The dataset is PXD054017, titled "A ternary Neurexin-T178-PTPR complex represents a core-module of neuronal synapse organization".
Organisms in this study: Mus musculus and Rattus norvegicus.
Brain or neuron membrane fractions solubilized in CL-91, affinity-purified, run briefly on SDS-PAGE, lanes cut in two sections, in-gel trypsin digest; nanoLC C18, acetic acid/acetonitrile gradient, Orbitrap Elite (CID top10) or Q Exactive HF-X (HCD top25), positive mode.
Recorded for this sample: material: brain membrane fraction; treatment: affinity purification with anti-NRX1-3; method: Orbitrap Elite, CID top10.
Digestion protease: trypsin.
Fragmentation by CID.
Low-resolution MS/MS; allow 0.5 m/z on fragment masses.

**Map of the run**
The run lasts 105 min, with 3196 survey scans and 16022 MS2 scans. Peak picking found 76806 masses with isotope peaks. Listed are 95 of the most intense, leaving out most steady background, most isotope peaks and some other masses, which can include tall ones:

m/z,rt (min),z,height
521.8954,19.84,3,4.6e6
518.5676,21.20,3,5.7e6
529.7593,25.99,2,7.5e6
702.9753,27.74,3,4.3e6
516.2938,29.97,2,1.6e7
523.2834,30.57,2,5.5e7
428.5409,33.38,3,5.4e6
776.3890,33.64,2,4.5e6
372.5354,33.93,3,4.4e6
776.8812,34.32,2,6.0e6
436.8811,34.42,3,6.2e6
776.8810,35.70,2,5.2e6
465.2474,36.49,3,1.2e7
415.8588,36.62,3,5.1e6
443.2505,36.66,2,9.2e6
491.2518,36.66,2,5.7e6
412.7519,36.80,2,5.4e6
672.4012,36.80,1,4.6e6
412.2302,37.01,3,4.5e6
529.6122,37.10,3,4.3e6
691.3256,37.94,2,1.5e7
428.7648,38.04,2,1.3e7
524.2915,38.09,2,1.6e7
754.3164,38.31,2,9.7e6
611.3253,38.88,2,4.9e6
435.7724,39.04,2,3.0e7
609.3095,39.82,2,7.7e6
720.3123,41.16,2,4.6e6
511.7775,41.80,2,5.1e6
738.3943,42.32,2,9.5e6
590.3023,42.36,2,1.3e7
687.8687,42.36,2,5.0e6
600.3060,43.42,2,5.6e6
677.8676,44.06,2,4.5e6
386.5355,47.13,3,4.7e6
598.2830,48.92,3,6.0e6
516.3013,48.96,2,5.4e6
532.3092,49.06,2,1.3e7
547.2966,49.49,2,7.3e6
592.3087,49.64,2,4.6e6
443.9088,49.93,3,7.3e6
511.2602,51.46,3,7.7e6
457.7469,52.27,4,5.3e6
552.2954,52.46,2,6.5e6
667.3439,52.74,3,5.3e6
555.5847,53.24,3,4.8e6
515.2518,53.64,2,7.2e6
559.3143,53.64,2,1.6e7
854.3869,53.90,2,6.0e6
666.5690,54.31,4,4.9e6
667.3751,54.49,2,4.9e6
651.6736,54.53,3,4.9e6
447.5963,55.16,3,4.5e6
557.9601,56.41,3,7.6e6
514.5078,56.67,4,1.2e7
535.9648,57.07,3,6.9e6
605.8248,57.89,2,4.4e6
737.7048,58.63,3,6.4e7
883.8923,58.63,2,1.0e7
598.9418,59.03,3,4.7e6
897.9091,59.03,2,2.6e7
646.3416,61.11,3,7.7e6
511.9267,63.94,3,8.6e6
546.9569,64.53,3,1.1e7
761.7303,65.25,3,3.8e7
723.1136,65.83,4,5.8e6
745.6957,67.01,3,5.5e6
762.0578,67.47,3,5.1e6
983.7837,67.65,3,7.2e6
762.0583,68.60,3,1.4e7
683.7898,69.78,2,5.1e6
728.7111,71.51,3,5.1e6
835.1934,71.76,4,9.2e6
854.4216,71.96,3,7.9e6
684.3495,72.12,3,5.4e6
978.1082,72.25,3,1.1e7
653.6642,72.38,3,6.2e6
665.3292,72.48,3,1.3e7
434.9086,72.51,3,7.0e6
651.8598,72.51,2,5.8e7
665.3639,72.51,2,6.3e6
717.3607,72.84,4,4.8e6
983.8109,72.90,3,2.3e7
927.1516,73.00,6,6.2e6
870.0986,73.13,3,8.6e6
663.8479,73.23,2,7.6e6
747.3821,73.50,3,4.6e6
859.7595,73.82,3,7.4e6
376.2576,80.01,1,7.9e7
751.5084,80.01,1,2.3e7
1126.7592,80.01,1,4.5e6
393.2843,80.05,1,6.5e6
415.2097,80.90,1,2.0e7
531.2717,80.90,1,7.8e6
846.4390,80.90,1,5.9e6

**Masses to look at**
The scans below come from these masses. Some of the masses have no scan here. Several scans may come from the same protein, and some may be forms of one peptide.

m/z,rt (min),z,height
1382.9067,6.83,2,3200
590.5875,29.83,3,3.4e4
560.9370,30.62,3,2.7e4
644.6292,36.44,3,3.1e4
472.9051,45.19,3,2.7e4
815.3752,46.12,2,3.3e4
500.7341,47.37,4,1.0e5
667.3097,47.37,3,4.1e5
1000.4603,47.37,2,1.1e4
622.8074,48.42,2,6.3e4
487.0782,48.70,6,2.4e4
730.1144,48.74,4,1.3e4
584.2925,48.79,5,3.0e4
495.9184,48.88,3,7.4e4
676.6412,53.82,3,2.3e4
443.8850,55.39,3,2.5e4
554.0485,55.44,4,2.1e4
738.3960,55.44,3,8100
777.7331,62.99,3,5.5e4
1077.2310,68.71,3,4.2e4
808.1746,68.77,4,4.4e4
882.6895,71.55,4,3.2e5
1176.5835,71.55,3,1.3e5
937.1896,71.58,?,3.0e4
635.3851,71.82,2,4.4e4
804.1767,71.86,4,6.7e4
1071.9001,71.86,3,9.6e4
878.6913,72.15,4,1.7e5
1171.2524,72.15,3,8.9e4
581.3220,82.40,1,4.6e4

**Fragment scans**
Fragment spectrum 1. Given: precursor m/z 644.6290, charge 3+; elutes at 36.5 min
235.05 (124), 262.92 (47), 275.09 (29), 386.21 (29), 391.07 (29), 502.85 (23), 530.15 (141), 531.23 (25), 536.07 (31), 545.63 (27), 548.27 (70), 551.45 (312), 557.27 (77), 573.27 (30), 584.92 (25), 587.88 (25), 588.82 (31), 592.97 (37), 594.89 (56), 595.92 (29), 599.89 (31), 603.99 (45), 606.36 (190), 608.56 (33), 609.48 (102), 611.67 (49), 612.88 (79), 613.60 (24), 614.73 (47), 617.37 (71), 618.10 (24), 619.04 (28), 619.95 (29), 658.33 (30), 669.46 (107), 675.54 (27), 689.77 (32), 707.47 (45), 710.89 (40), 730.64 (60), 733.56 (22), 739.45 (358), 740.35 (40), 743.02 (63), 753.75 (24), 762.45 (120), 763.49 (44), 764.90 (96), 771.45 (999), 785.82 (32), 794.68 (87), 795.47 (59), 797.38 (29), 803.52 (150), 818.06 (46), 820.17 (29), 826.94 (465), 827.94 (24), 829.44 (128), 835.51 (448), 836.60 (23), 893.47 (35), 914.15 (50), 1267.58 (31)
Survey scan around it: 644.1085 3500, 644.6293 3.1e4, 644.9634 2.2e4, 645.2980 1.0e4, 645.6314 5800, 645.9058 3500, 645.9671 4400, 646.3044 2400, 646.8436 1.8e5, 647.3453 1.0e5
Ranked matches:
1. DFQGM(+15.99)LEYKREDEQK (firm, 99%)
Assigned peaks:
235.05,a2
275.09,y2
386.21,y3-H2O
391.07,b3
548.27,y8^2
551.45,y13-H2O^3
606.36,y14^3
612.88,y9^2
669.46,y10^2
707.47,b11^2
743.02,y11^2
762.45,y12-H2O^2
764.90,b12^2
771.45,y12^2
829.44,b13^2
835.51,y13^2
893.47,b14^2

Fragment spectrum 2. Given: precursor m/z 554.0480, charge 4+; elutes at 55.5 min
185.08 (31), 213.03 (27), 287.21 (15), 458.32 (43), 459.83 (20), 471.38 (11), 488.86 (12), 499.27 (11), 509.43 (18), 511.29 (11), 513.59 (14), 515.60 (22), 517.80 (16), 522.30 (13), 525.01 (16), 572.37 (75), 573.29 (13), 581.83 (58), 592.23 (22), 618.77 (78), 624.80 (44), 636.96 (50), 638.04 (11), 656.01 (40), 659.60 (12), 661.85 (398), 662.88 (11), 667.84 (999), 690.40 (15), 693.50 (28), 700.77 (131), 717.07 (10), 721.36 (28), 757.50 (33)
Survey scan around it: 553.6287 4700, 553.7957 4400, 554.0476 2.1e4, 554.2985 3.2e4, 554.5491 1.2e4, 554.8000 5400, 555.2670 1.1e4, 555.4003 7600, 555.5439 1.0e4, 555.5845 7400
Ranked matches:
1. LVEETKQLELDLNDERLR (firm, 99%)
Assigned peaks:
185.08,a2
213.03,b2
458.32,y7^2
581.83,y14^3
624.80,y15^3
636.96,y10^2
661.85,y16-H2O^3
667.84,y16^3
693.50,y11^2
700.77,y17^3
757.50,y12^2

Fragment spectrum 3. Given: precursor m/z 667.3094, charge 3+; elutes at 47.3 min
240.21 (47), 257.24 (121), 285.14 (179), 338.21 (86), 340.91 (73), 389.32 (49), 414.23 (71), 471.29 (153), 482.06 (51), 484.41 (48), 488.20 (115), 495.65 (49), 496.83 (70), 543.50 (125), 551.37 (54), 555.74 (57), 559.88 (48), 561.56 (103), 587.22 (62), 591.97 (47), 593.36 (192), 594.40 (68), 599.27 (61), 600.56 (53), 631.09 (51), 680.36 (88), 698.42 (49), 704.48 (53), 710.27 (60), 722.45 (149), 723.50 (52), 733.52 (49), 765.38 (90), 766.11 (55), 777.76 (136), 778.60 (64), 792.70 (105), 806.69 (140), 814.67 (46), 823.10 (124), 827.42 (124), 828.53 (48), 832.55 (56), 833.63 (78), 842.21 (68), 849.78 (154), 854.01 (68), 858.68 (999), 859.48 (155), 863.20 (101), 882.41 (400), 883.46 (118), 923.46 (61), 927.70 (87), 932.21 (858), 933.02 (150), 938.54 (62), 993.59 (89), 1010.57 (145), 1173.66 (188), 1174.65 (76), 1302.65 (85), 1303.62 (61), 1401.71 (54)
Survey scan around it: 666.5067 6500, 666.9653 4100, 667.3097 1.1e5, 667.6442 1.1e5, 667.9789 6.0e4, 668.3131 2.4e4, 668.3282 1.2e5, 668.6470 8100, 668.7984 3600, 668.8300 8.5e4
Ranked matches:
1. HFADKVEYQC(+57.02)EGFLEK (firm, 99%)
Assigned peaks:
257.24,a2
285.14,b2
338.21,b3-H2O
389.32,y3
414.23,b7^2
471.29,b4
496.83,y8-H2O^2
559.88,b9^2
587.22,y9^2
593.36,y5
594.40,y5 13C
599.27,b5
680.36,b6-H2O
698.42,b6
722.45,y6
723.50,y6 13C
765.38,y12^2
806.69,b13^2
823.10,y13^2
827.42,b7
828.53,b7 13C
854.01,b14-H2O^2
858.68,y14^2
863.20,b14^2
882.41,y7
883.46,y7 13C
927.70,b15^2
932.21,y15^2
1010.57,y8
1173.66,y9
1174.65,y9 13C
1302.65,y10
1303.62,y10 13C
1401.71,y11

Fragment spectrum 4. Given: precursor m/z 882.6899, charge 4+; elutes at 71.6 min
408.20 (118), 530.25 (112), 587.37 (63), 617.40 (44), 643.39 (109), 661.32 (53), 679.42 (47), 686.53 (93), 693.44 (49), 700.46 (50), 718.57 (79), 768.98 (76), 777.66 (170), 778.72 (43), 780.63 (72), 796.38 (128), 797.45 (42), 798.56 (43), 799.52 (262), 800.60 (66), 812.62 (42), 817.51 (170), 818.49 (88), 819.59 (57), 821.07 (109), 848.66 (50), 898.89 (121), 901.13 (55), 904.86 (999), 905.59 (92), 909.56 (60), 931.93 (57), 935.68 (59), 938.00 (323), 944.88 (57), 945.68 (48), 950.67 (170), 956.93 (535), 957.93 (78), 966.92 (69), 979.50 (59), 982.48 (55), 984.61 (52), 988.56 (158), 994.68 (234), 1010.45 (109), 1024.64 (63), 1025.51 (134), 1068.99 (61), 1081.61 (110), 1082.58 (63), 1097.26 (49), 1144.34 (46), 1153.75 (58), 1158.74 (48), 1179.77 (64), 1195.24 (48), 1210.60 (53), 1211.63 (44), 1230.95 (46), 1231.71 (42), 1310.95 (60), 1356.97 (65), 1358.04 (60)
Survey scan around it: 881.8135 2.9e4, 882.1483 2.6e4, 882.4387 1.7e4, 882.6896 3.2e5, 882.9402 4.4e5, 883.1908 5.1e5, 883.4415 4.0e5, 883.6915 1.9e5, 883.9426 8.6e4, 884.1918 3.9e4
Ranked matches:
1. AYLTVLGVPEKPQISGFSSPVM(+15.99)EGDLM(+15.99)QLTC(+57.02)K (firm, 99%)
Assigned peaks:
408.20,y3
530.25,b5-H2O
643.39,b6-H2O
661.32,b6
679.42,y11^2
700.46,b7-H2O
718.57,b7
777.66,y13^2
796.38,y6
797.45,y6 13C
817.51,b8
818.49,b8 13C
821.07,y14^2
901.13,b17^2
904.86,y24^3
909.56,y7
938.00,y16^2
956.93,y26^3
1010.45,y18^2
1024.64,y8
1025.51,b10-H2O
1081.61,y9
1082.58,y9 13C
1153.75,b11-H2O
1210.60,y10
1211.63,y10 13C

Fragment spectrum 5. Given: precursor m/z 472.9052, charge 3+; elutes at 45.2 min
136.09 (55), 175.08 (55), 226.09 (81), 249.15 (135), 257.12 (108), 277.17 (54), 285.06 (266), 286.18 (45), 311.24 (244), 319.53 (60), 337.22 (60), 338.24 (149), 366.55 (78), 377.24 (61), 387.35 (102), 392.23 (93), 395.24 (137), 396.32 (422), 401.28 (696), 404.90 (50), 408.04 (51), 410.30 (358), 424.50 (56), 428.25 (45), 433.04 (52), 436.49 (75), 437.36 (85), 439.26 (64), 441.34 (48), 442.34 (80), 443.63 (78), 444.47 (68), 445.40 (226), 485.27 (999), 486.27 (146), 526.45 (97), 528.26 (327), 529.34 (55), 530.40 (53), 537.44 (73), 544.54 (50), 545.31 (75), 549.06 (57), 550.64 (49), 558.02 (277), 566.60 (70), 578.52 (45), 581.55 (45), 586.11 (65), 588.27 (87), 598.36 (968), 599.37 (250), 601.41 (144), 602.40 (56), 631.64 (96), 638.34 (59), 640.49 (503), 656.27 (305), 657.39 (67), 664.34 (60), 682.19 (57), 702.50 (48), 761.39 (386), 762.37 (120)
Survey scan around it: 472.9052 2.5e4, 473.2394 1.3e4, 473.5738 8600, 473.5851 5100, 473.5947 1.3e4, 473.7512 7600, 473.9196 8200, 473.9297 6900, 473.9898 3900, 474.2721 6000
Ranked matches:
1. HFQDKYLFYR (firm, 99%)
Assigned peaks:
136.09,Imm-Y
175.08,y1
257.12,a2
285.06,b2
338.24,y2
395.24,b3-H2O
401.28,b6-H2O^2
410.30,b6^2
445.40,y6^2
485.27,y3
486.27,y3 13C
528.26,b4
529.34,b4 13C
558.02,y8-H2O^2
598.36,y4
599.37,y4 13C
638.34,b5-H2O
640.49,y9^2
656.27,b5
657.39,b5 13C
761.39,y5
762.37,y5 13C

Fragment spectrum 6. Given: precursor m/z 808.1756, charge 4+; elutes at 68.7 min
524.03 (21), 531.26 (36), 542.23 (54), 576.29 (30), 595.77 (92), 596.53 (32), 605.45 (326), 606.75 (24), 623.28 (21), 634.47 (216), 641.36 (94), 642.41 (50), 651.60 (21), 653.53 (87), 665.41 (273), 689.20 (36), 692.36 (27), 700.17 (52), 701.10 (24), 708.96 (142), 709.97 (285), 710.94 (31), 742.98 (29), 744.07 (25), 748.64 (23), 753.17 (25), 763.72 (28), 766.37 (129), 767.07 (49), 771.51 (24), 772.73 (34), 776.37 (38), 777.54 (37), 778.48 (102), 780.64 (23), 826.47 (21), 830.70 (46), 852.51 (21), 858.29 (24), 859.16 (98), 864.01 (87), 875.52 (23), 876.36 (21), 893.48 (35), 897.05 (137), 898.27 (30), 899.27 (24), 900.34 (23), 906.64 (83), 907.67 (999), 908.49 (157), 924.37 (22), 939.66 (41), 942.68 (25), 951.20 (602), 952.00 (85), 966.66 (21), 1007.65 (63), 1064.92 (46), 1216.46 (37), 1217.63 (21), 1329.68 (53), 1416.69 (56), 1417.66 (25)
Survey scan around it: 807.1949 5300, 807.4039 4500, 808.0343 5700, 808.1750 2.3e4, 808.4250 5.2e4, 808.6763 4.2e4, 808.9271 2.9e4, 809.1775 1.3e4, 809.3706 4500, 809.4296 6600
Ranked matches:
1. IGELEVGQM(+15.99)ENISPGQIIDEPIRPVNIPR (firm, 99%)
Assigned peaks:
542.23,b5
595.77,y10^2
605.45,y16^3
634.47,y17^3
641.36,b6
642.41,b6 13C
653.53,y11^2
665.41,b12^2
708.96,b13^2
709.97,y12^2
766.37,y13^2
826.47,b8
830.70,y14^2
859.16,y15^2
864.01,y23^3
897.05,y24^3
906.64,b17^2
907.67,y16^2
951.20,y17^2
1007.65,y18^2
1216.46,b11
1217.63,b11 13C
1329.68,b12
1416.69,b13
1417.66,b13 13C

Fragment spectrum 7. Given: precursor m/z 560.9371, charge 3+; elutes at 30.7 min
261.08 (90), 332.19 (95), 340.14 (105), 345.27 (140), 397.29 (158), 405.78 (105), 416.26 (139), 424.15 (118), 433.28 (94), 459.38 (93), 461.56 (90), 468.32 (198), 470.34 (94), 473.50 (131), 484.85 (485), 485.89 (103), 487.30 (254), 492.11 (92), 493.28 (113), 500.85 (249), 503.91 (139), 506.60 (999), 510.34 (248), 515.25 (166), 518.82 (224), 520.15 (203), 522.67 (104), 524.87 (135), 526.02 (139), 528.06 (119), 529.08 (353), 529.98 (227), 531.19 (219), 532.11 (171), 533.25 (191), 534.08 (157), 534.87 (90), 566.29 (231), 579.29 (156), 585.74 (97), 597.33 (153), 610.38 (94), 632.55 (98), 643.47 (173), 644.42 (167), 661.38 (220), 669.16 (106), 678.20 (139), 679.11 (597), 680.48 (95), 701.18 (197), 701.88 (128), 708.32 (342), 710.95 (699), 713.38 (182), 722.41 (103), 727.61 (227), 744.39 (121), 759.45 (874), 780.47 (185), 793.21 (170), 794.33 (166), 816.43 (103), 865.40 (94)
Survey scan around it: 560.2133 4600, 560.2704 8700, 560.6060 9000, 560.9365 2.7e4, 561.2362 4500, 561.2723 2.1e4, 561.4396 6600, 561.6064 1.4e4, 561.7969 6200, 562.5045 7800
Ranked matches:
1. YPVKPQPYEEQM(+15.99)R (firm, 99%)
Assigned peaks:
261.08,b2
332.19,a3
405.78,b7^2
484.85,y7^2
487.30,b8^2
506.60,y12^3
579.29,y4
597.33,y9^2
661.38,y10^2
680.48,b11^2
708.32,y5
710.95,y11^2
713.38,b6
759.45,y12^2

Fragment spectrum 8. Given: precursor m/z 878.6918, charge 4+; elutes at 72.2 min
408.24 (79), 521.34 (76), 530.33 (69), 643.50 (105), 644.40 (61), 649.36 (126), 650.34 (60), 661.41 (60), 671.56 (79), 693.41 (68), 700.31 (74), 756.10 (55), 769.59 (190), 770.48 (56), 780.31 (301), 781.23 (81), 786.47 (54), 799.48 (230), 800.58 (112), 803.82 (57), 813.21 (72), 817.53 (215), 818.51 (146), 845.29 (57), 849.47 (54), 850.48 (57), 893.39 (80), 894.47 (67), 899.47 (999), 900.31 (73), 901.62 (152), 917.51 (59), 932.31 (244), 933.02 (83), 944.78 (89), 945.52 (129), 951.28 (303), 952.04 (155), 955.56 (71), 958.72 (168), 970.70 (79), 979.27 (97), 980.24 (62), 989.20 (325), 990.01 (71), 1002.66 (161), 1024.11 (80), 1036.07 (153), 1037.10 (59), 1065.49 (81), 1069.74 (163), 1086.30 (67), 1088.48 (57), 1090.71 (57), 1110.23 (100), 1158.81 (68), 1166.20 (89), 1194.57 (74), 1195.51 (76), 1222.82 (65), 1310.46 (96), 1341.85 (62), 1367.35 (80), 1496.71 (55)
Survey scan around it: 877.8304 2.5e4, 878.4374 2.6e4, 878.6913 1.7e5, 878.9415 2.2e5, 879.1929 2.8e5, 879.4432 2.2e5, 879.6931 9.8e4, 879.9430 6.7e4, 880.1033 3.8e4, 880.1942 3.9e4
Compared with scan 4, the neutral mass is about 15.99 Da lighter. Shared peaks include that scan's b6, b8 and y3. Moved by the same mass, divided by the ion's charge: that scan's y6 to 780.31, y7 to 893.39, y9 to 1065.49, y10 to 1194.57, y11^2 to 671.56.
Ranked matches:
1. AYLTVLGVPEKPQISGFSSPVM(+15.99)EGDLMQLTC(+57.02)K (firm, 99%)
Assigned peaks:
408.24,y3
521.34,y4
530.33,b5-H2O
643.50,b6-H2O
649.36,y5
650.34,y5 13C
661.41,b6
671.56,y11^2
769.59,y13^2
780.31,y6
781.23,y6 13C
817.53,b8
818.51,b8 13C
893.39,y7
899.47,y24^3
932.31,y25^3
944.78,b18^2
951.28,y26^3
958.72,y17^2
979.27,b19-H2O^2
989.20,y27^3
1065.49,y9
1086.30,b21^2
1194.57,y10
1310.46,b25^2

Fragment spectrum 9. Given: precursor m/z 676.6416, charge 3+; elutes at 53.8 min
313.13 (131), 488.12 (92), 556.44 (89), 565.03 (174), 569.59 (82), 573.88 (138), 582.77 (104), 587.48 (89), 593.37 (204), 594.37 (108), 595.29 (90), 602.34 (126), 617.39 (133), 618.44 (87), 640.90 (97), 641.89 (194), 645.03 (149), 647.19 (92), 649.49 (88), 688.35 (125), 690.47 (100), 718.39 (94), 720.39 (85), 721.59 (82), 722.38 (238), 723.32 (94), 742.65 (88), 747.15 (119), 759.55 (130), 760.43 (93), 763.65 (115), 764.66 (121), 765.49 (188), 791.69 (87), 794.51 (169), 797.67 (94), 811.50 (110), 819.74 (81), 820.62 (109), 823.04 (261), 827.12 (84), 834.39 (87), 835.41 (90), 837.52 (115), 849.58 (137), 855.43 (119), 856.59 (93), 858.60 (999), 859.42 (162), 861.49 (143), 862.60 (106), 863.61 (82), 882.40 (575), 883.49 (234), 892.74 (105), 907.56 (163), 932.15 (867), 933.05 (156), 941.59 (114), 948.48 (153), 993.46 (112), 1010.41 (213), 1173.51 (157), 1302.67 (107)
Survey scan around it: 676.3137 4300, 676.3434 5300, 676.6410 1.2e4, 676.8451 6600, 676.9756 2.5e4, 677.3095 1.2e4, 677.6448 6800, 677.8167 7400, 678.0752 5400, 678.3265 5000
Compared with scan 3, the neutral mass is about 28.00 Da heavier. Shared peaks include scan 3's y8, y9, y9^2, y10, y12^2, y13^2, y14^2 and y15^2. Moved by the same mass, divided by the ion's charge: that scan's b2 to 313.13, b7 to 855.43, b9^2 to 573.88, b13^2 to 820.62, b15^2 to 941.59.
Ranked matches:
1. (+27.99)-HFADKVEYQC(+57.02)EGFLEK (fair, 65%)
2. other (speculative, 35%)
Assigned peaks:
313.13,b2
573.88,b9^2
587.48,y9^2
593.37,y5
718.39,b11^2
722.38,y6
723.32,y6 13C
747.15,b12^2
765.49,y12^2
811.50,b13-H2O^2
820.62,b13^2
823.04,y13^2
855.43,b7
858.60,y14^2
882.40,y7
883.49,y7 13C
932.15,y15^2
941.59,b15^2
993.46,y8-NH3
1010.41,y8
1173.51,y9
1302.67,y10

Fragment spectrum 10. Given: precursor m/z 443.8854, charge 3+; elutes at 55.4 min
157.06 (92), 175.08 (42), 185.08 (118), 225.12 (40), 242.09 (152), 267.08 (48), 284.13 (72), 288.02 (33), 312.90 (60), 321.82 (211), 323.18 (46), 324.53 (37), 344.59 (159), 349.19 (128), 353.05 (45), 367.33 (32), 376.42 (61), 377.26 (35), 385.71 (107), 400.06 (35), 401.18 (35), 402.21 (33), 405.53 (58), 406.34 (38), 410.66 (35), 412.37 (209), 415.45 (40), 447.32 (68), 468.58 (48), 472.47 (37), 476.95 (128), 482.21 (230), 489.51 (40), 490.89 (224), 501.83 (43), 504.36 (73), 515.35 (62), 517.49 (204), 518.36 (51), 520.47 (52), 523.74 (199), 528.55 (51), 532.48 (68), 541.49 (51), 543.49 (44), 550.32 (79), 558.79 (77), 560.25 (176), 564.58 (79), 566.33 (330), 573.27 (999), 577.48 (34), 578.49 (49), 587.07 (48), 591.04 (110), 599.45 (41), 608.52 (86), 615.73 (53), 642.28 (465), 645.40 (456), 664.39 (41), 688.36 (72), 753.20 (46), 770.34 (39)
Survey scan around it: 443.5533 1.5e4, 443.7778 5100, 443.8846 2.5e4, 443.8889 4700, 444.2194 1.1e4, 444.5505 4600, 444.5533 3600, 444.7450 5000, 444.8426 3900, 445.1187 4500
Ranked matches:
1. AIVYLQC(+57.02)C(+57.02)FR (firm, 99%)
Assigned peaks:
157.06,a2 or y1-H2O
175.08,y1
185.08,b2
242.09,y3^2
284.13,b3
321.82,y4^2
344.59,b6^2
385.71,y5^2
447.32,b4
482.21,y3
523.74,y7^2
560.25,b5
573.27,y8^2
642.28,y4
688.36,b6
770.34,y5

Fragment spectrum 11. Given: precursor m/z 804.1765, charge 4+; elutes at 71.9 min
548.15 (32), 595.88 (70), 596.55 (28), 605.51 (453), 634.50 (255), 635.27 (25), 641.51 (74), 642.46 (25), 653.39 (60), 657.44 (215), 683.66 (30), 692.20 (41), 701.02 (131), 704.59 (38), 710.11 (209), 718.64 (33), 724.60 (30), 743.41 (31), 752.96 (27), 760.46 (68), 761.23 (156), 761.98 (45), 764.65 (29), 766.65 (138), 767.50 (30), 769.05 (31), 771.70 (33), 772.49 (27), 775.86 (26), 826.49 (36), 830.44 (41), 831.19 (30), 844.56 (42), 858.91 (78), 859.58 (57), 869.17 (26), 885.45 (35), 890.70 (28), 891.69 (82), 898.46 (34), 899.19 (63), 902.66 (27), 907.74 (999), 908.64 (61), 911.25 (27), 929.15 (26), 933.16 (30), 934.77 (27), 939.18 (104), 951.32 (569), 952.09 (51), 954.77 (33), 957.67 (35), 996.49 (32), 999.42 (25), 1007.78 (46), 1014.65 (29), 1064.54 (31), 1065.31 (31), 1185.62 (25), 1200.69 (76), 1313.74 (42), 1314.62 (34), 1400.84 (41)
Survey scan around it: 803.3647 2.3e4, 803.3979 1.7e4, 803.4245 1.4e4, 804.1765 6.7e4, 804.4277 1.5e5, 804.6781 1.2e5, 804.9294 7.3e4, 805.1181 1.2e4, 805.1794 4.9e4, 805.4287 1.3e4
Against scan 6, the neutral mass is about 16.00 Da lighter. The peaks in common include that scan's b8, y12^2, y13^2, y16^2, y16^3, y17^2, y17^3 and y18^2. Shifted by that mass, divided by the ion's charge: scan 6's b11 to 1200.69, b12 to 1313.74, b12^2 to 657.44, y24^3 to 891.69.
Ranked matches:
1. IGELEVGQMENISPGQIIDEPIRPVNIPR (firm, 99%)
Assigned peaks:
605.51,y16^3
634.50,y17^3
641.51,b6
642.46,b6 13C
657.44,b12^2
701.02,b13^2 or y12-H2O^2
710.11,y12^2
766.65,y13^2
826.49,b8
891.69,y24^3
907.74,y16^2
951.32,y17^2
957.67,b9
1007.78,y18^2
1200.69,b11
1313.74,b12
1314.62,b12 13C

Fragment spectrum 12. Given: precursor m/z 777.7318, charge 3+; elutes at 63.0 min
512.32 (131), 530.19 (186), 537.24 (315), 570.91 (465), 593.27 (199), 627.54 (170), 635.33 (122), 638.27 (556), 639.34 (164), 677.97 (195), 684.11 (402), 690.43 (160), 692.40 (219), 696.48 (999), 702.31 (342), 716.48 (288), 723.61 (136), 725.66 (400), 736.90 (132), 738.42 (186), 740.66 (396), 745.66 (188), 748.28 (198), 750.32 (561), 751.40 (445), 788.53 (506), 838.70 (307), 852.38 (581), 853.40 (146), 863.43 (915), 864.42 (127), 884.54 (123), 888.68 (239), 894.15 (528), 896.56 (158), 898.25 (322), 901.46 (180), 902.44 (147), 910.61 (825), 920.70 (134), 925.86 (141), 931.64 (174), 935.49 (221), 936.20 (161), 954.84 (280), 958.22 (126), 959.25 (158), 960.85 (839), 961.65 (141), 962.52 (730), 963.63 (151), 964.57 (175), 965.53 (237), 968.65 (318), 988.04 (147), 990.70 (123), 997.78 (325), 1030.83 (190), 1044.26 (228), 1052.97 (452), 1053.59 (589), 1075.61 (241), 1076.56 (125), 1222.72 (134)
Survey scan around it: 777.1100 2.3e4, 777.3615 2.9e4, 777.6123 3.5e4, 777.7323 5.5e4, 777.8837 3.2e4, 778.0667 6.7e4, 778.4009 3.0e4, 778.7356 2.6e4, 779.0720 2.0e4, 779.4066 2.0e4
Ranked matches:
1. IIPSTPFPQEGQALTLTC(+71.04)ESK (fair, 70%)
2. other (speculative, 30%)
Assigned peaks:
512.32,b5
537.24,y4
638.27,y5
639.34,y5 13C
684.11,b13^2
738.42,b7-H2O
740.66,b14^2
788.53,y14^2
838.70,b16-H2O^2
852.38,y7
898.25,b17^2
910.61,y16^2
960.85,y17^2
964.57,b9-NH3
965.53,y8
1052.97,y19^2

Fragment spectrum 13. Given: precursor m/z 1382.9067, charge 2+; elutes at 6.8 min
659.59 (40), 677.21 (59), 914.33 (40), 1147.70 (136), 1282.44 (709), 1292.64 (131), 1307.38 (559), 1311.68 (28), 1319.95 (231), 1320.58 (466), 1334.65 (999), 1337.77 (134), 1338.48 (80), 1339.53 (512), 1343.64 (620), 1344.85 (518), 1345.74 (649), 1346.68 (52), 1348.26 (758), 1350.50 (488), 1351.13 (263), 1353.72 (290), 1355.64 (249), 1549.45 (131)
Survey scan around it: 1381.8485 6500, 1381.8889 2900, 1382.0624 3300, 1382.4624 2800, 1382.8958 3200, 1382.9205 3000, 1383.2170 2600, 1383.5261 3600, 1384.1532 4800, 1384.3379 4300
Ranked matches: unidentified

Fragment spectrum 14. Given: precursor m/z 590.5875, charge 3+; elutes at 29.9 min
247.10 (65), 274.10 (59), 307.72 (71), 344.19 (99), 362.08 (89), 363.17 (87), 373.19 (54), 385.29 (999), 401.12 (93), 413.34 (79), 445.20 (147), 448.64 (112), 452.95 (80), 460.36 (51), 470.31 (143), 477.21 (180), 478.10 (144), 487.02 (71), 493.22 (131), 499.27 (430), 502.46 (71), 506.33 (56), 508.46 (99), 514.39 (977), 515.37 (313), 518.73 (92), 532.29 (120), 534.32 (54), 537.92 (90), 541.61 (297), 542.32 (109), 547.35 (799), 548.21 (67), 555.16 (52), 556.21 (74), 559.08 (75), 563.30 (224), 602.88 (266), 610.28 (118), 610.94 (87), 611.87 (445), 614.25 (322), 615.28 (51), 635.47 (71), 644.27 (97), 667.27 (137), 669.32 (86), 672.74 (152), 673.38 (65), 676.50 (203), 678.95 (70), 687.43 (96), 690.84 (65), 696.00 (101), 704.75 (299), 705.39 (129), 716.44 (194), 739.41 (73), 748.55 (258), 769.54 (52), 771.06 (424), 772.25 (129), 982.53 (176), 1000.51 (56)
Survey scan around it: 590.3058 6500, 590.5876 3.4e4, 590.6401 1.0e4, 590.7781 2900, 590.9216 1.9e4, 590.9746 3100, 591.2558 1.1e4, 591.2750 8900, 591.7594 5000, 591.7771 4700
Ranked matches:
1. (-17.03)-QYSGEEGFM(+15.99)KHNTSR (firm, 99%)
Assigned peaks:
247.10,a2
307.72,y5^2
344.19,b3-H2O
362.08,b3
401.12,b4-H2O
445.20,y7^2
477.21,y4
499.27,y13^3
514.39,b9^2
518.73,y8^2
547.35,y9^2
611.87,y10^2
614.25,y5
615.28,y5 13C
676.50,y11^2
704.75,y12^2 or b12^2
739.41,y13-H2O^2
748.55,y13^2

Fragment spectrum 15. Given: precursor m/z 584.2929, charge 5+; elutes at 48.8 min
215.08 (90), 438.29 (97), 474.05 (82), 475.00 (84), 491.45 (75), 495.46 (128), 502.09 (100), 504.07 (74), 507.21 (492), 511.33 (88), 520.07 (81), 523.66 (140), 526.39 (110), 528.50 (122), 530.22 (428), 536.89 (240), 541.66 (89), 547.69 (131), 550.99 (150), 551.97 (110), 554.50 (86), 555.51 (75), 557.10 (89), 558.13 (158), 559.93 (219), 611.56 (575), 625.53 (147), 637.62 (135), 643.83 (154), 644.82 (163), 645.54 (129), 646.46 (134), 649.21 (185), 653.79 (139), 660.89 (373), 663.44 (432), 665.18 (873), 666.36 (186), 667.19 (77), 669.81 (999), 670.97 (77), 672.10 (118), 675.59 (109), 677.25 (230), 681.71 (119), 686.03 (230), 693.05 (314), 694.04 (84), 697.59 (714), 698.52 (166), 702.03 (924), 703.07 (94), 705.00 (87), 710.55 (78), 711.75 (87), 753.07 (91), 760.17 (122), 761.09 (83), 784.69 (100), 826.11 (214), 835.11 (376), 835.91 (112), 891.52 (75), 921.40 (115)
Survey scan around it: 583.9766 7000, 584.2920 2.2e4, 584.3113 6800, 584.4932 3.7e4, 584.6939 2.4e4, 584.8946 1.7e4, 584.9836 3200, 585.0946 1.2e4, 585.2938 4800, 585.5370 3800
Ranked matches:
1. LEERYDDLKEEM(+15.99)TLM(+15.99)LNVPKPGHK (firm, 98%)
Assigned peaks:
215.08,a2
438.29,y4
495.46,y9^2
625.53,y11^2
646.46,b10^2 or y6-NH3
663.44,y6
835.11,b13^2
891.52,b14^2
921.40,b7

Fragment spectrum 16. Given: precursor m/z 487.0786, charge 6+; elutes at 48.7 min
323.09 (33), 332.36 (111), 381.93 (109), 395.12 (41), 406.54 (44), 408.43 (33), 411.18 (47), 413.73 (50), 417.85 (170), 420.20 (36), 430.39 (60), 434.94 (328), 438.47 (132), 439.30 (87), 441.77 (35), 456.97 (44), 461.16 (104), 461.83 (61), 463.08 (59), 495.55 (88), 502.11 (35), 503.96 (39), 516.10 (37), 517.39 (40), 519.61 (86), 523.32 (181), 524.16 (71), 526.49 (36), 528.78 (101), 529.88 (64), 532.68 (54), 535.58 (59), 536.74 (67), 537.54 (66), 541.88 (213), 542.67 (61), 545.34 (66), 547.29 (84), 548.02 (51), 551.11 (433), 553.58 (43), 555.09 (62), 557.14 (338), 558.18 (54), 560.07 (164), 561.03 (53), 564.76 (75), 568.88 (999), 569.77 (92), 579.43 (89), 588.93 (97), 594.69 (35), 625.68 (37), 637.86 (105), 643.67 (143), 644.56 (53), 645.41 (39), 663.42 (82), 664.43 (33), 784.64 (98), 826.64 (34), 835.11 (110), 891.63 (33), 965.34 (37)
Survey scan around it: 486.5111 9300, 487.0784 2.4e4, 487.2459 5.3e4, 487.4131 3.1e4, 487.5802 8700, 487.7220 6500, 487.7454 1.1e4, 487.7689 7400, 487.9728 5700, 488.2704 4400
Same neutral mass as scan 15, in a different charge state and at about the same time. Shared peaks include scan 15's b13^2, y6 and y9^2.
Ranked matches:
1. LEERYDDLKEEM(+15.99)TLM(+15.99)LNVPKPGHK (good, 90%)
Assigned peaks:
332.36,y6^2
381.93,y7^2
461.16,b7^2
495.55,y9^2
523.32,b12^3
557.14,b13^3
568.88,y10^2
663.42,y6
664.43,y6 13C
784.64,b12^2
835.11,b13^2

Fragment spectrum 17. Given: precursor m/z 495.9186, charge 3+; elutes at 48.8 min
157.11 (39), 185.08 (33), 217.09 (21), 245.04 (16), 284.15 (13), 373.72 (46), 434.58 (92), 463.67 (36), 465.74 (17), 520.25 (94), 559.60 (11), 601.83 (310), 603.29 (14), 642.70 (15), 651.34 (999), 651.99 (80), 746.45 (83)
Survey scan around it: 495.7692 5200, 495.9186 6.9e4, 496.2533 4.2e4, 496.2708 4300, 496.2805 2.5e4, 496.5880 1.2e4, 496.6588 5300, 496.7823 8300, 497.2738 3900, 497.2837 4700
Against scan 10, the neutral mass is about 156.10 Da heavier. Recurring here: that scan's b2 and b3. Moved by the same mass, divided by the ion's charge: scan 10's y5^2 to 463.67 (y6^2 here), y7^2 to 601.83 (y8^2 here), y8^2 to 651.34 (y9^2 here).
Ranked matches:
1. AIVYLQC(+57.02)C(+57.02)FRR (good, 90%)
Assigned peaks:
185.08,b2
284.15,b3
434.58,y9^3
463.67,y6^2
520.25,y7^2
601.83,y8^2
651.34,y9^2

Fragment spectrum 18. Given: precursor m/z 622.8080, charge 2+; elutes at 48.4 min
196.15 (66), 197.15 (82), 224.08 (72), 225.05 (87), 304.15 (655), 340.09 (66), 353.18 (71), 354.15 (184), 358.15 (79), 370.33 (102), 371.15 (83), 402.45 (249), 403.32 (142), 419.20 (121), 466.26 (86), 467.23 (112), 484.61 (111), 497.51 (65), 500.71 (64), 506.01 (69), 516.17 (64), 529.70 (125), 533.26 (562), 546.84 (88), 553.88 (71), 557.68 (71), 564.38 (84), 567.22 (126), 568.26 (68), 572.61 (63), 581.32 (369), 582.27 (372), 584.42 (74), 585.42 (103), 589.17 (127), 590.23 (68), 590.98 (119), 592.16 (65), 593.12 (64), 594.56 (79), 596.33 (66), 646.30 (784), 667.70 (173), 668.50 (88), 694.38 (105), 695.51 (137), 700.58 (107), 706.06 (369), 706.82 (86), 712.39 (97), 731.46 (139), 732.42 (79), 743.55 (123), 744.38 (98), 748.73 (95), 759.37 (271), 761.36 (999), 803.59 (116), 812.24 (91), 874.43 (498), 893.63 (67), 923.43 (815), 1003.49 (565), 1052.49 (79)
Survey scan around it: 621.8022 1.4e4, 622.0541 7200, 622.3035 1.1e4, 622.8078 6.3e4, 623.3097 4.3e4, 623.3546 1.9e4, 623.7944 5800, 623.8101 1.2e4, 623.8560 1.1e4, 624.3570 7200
Ranked matches:
1. QLELDLNDER (firm, 99%)
Assigned peaks:
224.08,b2-H2O
225.05,b2-NH3
304.15,y2
353.18,b3-H2O
354.15,b3-NH3
371.15,b3
419.20,y3
466.26,b4-H2O
467.23,b4-NH3
516.17,y4-NH3
533.26,y4
581.32,b5-H2O
582.27,b5-NH3
646.30,y5
694.38,b6-H2O
712.39,b6
761.36,y6
874.43,y7
923.43,b8-H2O
1003.49,y8
1052.49,b9-H2O

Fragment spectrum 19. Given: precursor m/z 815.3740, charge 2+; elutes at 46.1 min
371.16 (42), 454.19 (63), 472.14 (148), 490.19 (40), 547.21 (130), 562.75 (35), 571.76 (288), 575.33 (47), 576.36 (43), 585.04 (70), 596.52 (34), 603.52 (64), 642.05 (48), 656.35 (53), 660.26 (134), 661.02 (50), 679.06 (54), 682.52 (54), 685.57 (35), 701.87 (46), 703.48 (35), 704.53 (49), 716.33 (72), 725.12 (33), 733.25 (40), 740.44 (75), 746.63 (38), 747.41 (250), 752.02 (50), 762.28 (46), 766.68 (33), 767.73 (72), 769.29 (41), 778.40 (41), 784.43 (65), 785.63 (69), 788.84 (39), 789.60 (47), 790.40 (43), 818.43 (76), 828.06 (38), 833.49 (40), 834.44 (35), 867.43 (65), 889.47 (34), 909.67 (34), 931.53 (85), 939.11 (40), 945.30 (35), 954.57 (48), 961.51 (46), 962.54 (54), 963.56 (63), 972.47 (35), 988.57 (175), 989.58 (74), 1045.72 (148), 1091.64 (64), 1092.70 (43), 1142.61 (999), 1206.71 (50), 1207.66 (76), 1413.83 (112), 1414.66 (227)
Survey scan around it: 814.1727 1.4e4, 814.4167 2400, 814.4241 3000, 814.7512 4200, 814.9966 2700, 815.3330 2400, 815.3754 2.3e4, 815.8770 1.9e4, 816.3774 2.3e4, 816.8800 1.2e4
Ranked matches: no peptide assigned

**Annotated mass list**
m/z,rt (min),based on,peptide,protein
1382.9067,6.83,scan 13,unassigned,-
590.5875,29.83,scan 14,(-17.03)-QYSGEEGFM(+15.99)KHNTSR,Myo5a
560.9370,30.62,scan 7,YPVKPQPYEEQM(+15.99)R,Rims2
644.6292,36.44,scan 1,DFQGM(+15.99)LEYKREDEQK,Myo5a
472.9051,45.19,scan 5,HFQDKYLFYR,Rapgef4
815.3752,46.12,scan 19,unassigned,-
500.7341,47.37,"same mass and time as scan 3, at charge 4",HFADKVEYQC(+57.02)EGFLEK,Myo5a
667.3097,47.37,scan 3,HFADKVEYQC(+57.02)EGFLEK,Myo5a
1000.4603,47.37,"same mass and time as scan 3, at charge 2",HFADKVEYQC(+57.02)EGFLEK,Myo5a
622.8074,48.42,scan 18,QLELDLNDER,Myo5a
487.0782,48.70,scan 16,LEERYDDLKEEM(+15.99)TLM(+15.99)LNVPKPGHK,Myo5a
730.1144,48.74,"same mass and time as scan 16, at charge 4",LEERYDDLKEEM(+15.99)TLM(+15.99)LNVPKPGHK,Myo5a
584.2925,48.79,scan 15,LEERYDDLKEEM(+15.99)TLM(+15.99)LNVPKPGHK,Myo5a
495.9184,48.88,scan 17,AIVYLQC(+57.02)C(+57.02)FRR,Myo5a
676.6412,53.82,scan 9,(+27.99)-HFADKVEYQC(+57.02)EGFLEK (uncertain),"Myo5a, if the peptide is right"
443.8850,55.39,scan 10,AIVYLQC(+57.02)C(+57.02)FR,Myo5a
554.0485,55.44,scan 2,LVEETKQLELDLNDERLR,Myo5a
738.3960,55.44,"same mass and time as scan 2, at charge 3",LVEETKQLELDLNDERLR,Myo5a
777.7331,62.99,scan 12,IIPSTPFPQEGQALTLTC(+71.04)ESK (uncertain),"Cadm2, if the peptide is right"
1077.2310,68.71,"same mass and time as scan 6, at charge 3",IGELEVGQM(+15.99)ENISPGQIIDEPIRPVNIPR,Myo5a
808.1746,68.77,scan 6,IGELEVGQM(+15.99)ENISPGQIIDEPIRPVNIPR,Myo5a
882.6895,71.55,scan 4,AYLTVLGVPEKPQISGFSSPVM(+15.99)EGDLM(+15.99)QLTC(+57.02)K,Cadm2
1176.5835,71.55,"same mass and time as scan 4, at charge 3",AYLTVLGVPEKPQISGFSSPVM(+15.99)EGDLM(+15.99)QLTC(+57.02)K,Cadm2
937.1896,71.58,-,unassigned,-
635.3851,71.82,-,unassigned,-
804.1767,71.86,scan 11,IGELEVGQMENISPGQIIDEPIRPVNIPR,Myo5a
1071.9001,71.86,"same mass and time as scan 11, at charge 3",IGELEVGQMENISPGQIIDEPIRPVNIPR,Myo5a
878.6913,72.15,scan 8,AYLTVLGVPEKPQISGFSSPVM(+15.99)EGDLMQLTC(+57.02)K,Cadm2
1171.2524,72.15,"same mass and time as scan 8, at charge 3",AYLTVLGVPEKPQISGFSSPVM(+15.99)EGDLMQLTC(+57.02)K,Cadm2
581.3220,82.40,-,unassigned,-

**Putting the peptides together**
- Scans 1, 2, 3, 6, 10, 11, 14, 15, 16, 17 and 18: 9 peptides of Unconventional myosin-Va (Myo5a, Q99104). These scans cover residues 552-567, 888-898, 1060-1077, 1088-1111, 1438-1466, 1470-1484 and 1568-1582 of its 1853 residues. Scan 9 may belong here too.